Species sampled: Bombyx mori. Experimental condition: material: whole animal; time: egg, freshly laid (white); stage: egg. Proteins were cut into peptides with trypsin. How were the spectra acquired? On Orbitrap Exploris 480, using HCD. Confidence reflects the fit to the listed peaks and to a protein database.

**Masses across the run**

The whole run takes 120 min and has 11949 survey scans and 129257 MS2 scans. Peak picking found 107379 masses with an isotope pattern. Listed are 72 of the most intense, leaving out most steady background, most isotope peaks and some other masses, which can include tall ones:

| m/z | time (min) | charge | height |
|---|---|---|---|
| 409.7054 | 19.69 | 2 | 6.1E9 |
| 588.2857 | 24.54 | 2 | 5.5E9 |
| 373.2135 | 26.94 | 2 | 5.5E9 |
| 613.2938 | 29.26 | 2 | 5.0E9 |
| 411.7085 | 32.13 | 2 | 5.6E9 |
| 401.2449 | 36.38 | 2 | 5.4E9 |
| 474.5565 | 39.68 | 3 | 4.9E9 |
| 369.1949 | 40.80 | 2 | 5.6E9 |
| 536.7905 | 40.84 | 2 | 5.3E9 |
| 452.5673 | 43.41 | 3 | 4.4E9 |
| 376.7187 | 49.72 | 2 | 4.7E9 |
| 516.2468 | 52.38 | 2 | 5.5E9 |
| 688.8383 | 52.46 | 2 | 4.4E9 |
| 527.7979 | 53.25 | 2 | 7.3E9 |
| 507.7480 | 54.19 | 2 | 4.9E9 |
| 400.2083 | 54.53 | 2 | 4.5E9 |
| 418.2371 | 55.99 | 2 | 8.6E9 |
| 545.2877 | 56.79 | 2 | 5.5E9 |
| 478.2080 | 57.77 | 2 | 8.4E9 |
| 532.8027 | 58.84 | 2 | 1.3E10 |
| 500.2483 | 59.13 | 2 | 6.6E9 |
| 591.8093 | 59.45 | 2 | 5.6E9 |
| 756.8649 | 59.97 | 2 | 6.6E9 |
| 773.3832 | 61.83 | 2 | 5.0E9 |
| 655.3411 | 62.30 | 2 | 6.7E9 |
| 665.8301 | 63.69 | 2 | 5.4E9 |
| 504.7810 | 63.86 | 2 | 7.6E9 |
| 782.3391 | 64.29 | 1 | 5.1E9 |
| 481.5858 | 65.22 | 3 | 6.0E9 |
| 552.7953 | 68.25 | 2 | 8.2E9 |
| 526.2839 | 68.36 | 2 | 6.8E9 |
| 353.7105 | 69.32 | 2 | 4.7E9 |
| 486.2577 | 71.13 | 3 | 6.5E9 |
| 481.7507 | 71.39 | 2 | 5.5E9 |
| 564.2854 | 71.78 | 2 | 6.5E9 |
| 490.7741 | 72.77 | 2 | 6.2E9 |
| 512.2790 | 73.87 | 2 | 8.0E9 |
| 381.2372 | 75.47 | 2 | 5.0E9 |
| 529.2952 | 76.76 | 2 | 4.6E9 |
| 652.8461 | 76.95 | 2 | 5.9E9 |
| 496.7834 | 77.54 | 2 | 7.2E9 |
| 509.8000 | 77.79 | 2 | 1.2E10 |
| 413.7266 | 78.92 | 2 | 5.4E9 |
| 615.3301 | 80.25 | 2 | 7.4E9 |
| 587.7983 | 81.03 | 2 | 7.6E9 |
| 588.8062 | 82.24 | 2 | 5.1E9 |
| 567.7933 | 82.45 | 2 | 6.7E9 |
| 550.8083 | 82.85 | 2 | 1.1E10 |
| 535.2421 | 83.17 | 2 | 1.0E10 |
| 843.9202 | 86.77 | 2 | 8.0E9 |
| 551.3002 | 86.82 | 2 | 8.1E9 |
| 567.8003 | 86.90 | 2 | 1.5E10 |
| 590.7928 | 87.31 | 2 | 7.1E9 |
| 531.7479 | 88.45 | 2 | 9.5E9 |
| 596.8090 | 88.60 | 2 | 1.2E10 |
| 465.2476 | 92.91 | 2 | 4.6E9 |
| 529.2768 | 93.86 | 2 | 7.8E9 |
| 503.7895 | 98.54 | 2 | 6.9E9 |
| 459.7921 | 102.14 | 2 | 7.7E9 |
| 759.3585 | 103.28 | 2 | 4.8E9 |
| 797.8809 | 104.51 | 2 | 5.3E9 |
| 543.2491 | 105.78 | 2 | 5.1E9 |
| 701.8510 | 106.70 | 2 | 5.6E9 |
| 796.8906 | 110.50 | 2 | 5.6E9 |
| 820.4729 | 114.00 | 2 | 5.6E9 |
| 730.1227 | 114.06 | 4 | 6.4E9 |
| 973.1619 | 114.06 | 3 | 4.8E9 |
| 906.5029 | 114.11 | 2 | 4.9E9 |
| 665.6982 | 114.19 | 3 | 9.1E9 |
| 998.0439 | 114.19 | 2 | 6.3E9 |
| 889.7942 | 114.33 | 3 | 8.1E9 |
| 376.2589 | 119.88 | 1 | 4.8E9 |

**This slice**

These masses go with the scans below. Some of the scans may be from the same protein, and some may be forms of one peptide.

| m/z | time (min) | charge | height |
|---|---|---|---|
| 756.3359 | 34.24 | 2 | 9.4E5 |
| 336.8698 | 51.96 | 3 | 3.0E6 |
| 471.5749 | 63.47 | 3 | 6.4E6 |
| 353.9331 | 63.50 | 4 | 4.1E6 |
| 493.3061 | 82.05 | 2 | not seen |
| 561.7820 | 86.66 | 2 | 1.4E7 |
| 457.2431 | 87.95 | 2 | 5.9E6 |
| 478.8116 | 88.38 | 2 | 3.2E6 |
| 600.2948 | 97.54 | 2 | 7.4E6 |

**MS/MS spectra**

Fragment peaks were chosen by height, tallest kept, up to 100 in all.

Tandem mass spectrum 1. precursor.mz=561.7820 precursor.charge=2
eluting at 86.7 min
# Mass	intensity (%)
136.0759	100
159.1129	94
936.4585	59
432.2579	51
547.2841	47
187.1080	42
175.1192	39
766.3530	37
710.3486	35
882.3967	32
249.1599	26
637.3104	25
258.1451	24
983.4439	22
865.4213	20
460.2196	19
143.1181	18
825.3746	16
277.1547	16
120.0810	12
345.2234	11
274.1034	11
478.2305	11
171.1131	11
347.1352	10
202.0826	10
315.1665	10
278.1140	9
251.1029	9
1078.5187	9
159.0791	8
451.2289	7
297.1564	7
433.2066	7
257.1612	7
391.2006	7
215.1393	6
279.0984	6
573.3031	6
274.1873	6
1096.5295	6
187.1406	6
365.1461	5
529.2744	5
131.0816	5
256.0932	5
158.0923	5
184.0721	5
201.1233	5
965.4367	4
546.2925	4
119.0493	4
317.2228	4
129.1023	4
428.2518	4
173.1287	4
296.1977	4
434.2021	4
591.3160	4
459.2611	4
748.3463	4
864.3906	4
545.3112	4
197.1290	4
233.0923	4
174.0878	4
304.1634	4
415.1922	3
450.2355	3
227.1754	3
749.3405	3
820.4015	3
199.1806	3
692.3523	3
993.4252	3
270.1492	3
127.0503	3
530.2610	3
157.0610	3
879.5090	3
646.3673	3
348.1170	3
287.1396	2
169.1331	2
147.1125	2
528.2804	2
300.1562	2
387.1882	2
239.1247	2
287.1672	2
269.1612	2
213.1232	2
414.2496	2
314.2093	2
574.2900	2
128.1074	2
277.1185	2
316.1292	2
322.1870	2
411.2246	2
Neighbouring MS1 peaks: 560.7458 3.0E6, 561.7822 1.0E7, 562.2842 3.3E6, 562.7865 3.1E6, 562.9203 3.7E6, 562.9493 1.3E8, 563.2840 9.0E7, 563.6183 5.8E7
Possible peptides:
1) SVAVEWFER - secure
Source protein: Kinesin-like protein (MCAK, L8B3Q2)
Annotation: a2 = 159.1129, y7 = 936.4585, b2 = 187.1080, y1 = 175.1192, y5 = 766.3530, y4 = 637.3104, b3 = 258.1451, y6 = 865.4213, y7-NH3 2+ = 460.2196, imm. F = 120.0810, y3 = 451.2289, y1-NH3 = 158.0923, y3-NH3 = 434.2021, y5-H2O = 748.3463, y2 = 304.1634, int. AVE = 300.1562

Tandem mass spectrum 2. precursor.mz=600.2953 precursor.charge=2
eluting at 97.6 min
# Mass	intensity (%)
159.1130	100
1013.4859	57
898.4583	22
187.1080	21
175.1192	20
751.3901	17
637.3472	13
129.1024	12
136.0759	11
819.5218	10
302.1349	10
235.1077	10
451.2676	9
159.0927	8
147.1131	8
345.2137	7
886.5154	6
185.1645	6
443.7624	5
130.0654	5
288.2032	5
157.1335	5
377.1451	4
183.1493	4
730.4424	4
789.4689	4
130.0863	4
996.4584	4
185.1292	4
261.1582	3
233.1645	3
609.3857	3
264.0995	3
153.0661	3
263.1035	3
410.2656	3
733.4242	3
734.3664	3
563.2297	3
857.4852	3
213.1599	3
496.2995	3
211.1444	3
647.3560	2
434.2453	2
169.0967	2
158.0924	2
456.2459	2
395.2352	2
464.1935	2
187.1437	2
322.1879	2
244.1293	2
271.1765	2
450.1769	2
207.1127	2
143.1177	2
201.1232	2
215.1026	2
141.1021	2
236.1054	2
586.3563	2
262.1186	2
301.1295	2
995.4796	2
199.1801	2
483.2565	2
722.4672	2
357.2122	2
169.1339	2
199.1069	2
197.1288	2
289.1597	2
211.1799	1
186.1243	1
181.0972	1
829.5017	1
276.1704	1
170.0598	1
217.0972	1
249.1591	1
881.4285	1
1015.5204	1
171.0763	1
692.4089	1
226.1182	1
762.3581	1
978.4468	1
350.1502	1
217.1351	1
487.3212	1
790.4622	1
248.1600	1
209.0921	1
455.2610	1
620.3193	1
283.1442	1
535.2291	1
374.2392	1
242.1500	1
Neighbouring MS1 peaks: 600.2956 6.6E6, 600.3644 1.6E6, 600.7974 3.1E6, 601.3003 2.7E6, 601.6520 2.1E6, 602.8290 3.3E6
Possible peptides:
1) SVDFNWYIR - secure
Source protein: Ubiquinone biosynthesis protein (A0A8R2C8N0)
Annotation: a2 = 159.1130, y7 = 1013.4859, y6 = 898.4583, b2 = 187.1080, y1 = 175.1192, y5 = 751.3901, y4 = 637.3472, imm. Y = 136.0759, b3 = 302.1349, int. DF-CO = 235.1077, y3 = 451.2676, imm. W = 159.0927, y2 = 288.2032, int. DFN = 377.1451, y7-NH3 = 996.4584, int. DF = 263.1035, y5-NH3 = 734.3664, int. DFNW = 563.2297, y3-NH3 = 434.2453, b2-H2O = 169.0967, y1-NH3 = 158.0924, int. NWY = 464.1935, y2-NH3 = 271.1765, int. VD = 215.1026, int. FN = 262.1186, int. NW = 301.1295, y7-H2O = 995.4796, y6-NH3 = 881.4285, int. WY = 350.1502, y4-NH3 = 620.3193

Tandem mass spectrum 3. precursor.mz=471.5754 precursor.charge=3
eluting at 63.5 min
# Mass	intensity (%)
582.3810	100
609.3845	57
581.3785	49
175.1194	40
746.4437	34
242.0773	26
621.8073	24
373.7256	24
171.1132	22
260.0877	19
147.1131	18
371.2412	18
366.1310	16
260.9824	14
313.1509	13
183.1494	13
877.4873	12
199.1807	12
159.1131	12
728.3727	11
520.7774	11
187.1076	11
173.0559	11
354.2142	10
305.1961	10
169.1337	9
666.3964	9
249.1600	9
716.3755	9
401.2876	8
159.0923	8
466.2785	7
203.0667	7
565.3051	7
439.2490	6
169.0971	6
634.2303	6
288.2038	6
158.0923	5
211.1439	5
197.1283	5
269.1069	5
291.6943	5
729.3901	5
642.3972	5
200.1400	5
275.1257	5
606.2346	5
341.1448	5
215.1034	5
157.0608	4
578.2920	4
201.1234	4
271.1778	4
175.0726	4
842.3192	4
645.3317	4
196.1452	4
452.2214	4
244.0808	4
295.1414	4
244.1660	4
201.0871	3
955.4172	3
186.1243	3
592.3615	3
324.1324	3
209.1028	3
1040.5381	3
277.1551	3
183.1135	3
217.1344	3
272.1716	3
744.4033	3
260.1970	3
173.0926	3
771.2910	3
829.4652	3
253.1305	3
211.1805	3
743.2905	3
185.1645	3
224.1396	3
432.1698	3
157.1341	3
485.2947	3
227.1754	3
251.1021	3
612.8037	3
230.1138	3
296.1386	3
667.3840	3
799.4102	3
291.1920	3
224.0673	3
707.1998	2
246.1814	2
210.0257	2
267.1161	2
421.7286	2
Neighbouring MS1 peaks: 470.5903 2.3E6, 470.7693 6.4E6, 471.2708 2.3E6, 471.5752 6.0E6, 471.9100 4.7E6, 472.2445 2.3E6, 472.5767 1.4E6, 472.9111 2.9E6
Possible peptides:
1) AVSDYMHHALLR - secure
Source protein: Kinesin-like protein (MCAK, L8B3Q2)
Annotation: y5 = 609.3845, y1 = 175.1194, y6 = 746.4437, y10 2+ = 621.8073, y6 2+ = 373.7256, b2 = 171.1132, int. SDY = 366.1310, y7 = 877.4873, y8 2+ = 520.7774, y5 2+ = 305.1961, y3 = 401.2876, y7 2+ = 439.2490, y2 = 288.2038, y1-NH3 = 158.0923, y9 2+ = 578.2920, y2-NH3 = 271.1778, y5-NH3 = 592.3615, int. YMH = 432.1698, y10-H2O 2+ = 612.8037

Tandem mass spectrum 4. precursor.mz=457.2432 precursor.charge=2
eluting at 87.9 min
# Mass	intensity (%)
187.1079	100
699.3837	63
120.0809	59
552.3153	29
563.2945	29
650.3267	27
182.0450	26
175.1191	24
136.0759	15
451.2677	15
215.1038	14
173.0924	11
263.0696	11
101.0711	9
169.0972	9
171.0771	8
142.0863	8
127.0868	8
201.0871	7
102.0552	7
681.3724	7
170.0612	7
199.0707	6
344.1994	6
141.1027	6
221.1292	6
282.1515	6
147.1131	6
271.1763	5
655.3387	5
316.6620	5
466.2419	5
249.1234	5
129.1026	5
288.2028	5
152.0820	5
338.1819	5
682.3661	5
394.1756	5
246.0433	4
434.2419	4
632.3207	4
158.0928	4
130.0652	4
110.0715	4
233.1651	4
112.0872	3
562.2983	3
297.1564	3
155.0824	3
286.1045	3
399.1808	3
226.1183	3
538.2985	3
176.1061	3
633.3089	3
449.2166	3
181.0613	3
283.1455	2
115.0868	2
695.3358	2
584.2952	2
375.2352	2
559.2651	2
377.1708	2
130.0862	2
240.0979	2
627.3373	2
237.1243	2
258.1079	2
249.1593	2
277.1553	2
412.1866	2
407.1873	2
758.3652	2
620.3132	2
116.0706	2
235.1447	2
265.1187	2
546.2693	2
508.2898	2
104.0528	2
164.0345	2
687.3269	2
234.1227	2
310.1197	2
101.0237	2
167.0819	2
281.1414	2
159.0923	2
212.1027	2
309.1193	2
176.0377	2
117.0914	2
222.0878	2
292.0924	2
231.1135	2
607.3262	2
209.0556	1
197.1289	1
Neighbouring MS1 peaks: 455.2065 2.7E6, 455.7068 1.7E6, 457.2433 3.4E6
Possible peptides:
1) DVFTYLR - secure
Source protein: Kinesin-like protein (MCAK, L8B3Q2)
Annotation: a2 = 187.1079, y5 = 699.3837, imm. F = 120.0809, y4 = 552.3153, y1 = 175.1191, imm. Y = 136.0759, y3 = 451.2677, b2 = 215.1038, y5-H2O = 681.3724, int. FT-CO = 221.1292, y2-NH3 = 271.1763, int. FT = 249.1234, y2 = 288.2028, int. FTY-H2O = 394.1756, y3-NH3 = 434.2419, y1-NH3 = 158.0928, imm. R-NH3 = 112.0872, int. TY-CO = 237.1243, int. YL-CO = 249.1593, int. YL = 277.1553, int. FTY = 412.1866, int. TY = 265.1187, int. FT-H2O = 231.1135

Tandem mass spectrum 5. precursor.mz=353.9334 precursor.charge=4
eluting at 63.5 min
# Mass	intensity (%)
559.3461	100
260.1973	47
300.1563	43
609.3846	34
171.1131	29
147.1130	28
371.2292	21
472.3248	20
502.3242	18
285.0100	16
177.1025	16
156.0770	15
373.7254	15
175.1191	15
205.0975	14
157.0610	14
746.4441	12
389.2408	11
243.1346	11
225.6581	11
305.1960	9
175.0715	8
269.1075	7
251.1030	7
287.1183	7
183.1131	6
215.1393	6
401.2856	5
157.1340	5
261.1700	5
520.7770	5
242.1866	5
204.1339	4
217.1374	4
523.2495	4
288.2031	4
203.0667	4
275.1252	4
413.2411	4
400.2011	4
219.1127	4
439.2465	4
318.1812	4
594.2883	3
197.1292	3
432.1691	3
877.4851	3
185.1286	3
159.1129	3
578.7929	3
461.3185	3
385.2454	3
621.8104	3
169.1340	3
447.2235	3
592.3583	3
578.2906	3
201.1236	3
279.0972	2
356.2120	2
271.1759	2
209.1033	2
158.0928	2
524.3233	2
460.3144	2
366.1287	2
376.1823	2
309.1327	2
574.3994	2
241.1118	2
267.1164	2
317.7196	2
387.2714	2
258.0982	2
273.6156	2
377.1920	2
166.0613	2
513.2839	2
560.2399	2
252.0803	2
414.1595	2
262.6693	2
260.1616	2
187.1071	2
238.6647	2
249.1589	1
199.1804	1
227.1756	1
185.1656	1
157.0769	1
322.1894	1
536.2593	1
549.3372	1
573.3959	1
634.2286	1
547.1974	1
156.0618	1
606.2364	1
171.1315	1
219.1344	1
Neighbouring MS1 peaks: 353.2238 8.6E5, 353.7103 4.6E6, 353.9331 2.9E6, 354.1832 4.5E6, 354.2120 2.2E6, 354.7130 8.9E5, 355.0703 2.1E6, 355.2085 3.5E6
The same neutral mass as scan 3, at another charge and at about the same time. Recurring here: that scan's y5 2+, y6, y6 2+, y7, y7 2+, y8 2+, y9 2+ and y10 2+.
Possible peptides:
1) AVSDYMHHALLR - secure
Source protein: Kinesin-like protein (MCAK, L8B3Q2)
Annotation: y5 = 609.3846, b2 = 171.1131, y4 = 472.3248, y6 2+ = 373.7254, y1 = 175.1191, y6 = 746.4441, y5 2+ = 305.1960, y3 = 401.2856, y8 2+ = 520.7770, y2 = 288.2031, y7 2+ = 439.2465, int. YMH = 432.1691, y7 = 877.4851, y9 2+ isotope = 578.7929, y10 2+ = 621.8104, y5-NH3 = 592.3583, y9 2+ = 578.2906, y2-NH3 = 271.1759, y1-NH3 = 158.0928, int. SDY = 366.1287, int. HAL = 322.1894, int. DYMH = 547.1974

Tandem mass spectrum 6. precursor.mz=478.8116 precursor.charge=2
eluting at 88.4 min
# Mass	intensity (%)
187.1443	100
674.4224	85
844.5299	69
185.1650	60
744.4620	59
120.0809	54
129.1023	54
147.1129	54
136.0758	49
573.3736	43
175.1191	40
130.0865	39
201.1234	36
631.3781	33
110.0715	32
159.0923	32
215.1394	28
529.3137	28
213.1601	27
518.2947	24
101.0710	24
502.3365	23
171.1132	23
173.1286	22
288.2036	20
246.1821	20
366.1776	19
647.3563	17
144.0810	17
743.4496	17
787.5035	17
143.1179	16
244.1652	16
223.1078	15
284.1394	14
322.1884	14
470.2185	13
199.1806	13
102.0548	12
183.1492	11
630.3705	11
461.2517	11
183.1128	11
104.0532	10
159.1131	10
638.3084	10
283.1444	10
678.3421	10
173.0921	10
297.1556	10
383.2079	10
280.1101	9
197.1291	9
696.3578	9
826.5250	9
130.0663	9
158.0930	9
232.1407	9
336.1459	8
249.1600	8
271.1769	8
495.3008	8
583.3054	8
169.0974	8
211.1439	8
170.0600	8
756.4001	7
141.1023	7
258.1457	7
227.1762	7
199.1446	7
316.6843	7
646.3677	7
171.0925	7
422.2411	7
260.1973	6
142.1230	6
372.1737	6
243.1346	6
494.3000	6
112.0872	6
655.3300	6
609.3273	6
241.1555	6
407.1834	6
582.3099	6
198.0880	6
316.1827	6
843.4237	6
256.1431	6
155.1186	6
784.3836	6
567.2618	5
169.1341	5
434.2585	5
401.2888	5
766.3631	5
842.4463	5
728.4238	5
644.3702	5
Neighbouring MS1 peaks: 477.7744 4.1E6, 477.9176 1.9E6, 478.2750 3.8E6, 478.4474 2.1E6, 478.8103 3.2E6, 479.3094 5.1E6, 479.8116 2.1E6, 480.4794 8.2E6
Possible peptides:
1) LVIITELR - favoured
Source protein: WD repeat-containing protein 48 homolog (A0A8R2C549), if the peptide is right
Annotation: a2 = 185.1650, y6 = 744.4620, y1 = 175.1191, y5 = 631.3781, b2 = 213.1601, y4 = 518.2947, y2 = 288.2036, imm. E = 102.0548, y1-NH3 = 158.0930, y2-NH3 = 271.1769, imm. R-NH3 = 112.0872

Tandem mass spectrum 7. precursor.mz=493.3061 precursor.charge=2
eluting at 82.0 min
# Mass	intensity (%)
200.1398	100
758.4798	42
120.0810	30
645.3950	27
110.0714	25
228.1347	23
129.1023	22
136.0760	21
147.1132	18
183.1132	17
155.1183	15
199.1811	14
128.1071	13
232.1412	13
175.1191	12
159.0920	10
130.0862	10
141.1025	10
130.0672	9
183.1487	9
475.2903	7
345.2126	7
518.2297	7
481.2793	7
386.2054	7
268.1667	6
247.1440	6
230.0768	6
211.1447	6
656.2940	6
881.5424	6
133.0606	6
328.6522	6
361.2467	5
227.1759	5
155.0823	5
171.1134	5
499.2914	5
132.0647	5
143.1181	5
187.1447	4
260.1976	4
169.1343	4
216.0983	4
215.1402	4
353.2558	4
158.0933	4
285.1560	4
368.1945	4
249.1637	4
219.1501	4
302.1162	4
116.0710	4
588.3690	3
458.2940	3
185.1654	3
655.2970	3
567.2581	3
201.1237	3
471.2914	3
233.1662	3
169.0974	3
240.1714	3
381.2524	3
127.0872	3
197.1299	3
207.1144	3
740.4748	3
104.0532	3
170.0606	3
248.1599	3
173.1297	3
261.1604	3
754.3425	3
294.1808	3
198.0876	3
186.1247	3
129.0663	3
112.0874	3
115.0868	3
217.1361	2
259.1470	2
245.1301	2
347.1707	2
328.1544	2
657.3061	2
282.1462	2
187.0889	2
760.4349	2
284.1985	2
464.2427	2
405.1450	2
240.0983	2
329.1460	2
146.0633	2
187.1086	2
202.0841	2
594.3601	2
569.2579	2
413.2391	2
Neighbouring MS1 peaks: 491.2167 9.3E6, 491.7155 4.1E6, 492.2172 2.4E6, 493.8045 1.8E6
Possible peptides:
1) NILGINTLK - secure
Source protein: Ubiquinone biosynthesis protein (A0A8R2C8N0)
Annotation: a2 = 200.1398, y7 = 758.4798, y6 = 645.3950, b2 = 228.1347, y1-H2O = 129.1023, y1 = 147.1132, y1-NH3 = 130.0862, y4 = 475.2903, int. GINT = 386.2054, y3 = 361.2467, y2 = 260.1976, int. GIN = 285.1560, y5 = 588.3690, y7-H2O = 740.4748, int. ILG = 284.1985

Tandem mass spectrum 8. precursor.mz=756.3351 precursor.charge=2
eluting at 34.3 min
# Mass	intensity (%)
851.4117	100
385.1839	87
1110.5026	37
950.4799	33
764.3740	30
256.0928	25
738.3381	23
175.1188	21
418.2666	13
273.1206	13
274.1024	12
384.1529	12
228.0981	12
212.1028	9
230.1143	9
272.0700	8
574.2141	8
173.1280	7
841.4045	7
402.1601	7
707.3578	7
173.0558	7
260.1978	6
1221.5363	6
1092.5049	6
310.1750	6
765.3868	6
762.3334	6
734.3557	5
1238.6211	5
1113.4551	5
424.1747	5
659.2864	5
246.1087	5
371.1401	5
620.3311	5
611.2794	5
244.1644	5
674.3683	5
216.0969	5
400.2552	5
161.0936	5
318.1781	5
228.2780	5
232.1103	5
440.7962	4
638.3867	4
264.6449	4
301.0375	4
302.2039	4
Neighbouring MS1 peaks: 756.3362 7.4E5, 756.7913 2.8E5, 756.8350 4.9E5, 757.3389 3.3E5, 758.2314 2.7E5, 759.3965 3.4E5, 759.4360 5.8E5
Possible peptides:
1) DGTQC[Carbamidomethyl]VSGSSDGTIK - secure
Source protein: WD repeat-containing protein 48 homolog (A0A8R2C549)
Annotation: y9 = 851.4117, y11 = 1110.5026, y10 = 950.4799, y8 = 764.3740, b3-H2O = 256.0928, y4 = 418.2666, b3 = 274.1024, b4-H2O = 384.1529, int. TQ-H2O = 212.1028, int. TQ = 230.1143, b4 = 402.1601, y7 = 707.3578, b2 = 173.0558, y2 = 260.1978, y12-NH3 = 1221.5363, y11-H2O = 1092.5049, a3 = 246.1087, y6 = 620.3311, y12-NH3 2+ = 611.2794, y4-H2O = 400.2552

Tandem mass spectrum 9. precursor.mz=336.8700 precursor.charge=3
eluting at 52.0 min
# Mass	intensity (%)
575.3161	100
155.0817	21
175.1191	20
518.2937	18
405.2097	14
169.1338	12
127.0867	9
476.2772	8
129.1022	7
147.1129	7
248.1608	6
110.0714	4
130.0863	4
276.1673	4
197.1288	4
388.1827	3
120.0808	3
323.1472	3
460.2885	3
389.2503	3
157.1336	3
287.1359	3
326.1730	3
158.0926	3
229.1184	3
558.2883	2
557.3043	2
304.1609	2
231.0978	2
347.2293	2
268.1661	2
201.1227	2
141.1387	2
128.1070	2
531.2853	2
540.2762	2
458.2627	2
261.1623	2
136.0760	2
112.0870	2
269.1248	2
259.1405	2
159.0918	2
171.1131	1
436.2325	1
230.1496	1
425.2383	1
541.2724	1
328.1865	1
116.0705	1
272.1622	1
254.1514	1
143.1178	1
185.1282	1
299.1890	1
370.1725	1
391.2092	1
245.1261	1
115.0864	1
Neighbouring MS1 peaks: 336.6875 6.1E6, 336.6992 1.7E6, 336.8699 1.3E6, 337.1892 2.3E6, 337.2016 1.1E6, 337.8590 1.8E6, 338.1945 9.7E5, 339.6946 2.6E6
Possible peptides:
1) ANHLLAITR - probable
Source protein: Kinesin-like protein (MCAK, L8B3Q2)
Annotation: y1 = 175.1191, imm. H = 110.0714, y2 = 276.1673, b3 = 323.1472, y4 = 460.2885, y3 = 389.2503, a2 = 158.0926, imm. R-NH3 = 112.0870, y2-NH3 = 259.1405, b4 = 436.2325

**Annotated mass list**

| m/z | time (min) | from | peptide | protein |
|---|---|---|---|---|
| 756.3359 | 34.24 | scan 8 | DGTQC[Carbamidomethyl]VSGSSDGTIK | WD repeat-containing protein 48 homolog (A0A8R2C549) |
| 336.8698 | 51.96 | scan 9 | ANHLLAITR | MCAK |
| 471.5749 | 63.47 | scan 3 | AVSDYMHHALLR | MCAK |
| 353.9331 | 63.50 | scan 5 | AVSDYMHHALLR | MCAK |
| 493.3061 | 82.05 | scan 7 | NILGINTLK | Ubiquinone biosynthesis protein (A0A8R2C8N0) |
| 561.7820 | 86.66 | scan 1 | SVAVEWFER | MCAK |
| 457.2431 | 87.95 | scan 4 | DVFTYLR | MCAK |
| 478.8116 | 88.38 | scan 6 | LVIITELR (uncertain) | WD repeat-containing protein 48 homolog (A0A8R2C549), if the peptide is right |
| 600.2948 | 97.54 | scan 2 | SVDFNWYIR | Ubiquinone biosynthesis protein (A0A8R2C8N0) |

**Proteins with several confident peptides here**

- Scans 1, 3, 4, 5 and 9: 4 peptides of Kinesin-like protein (MCAK, L8B3Q2). These scans cover residues 37-45, 391-397 and 665-685 of its 735 residues.
- Scans 2 and 7: 2 peptides of Ubiquinone biosynthesis protein (A0A8R2C8N0). These scans cover residues 387-395 and 460-468 of its 468 residues.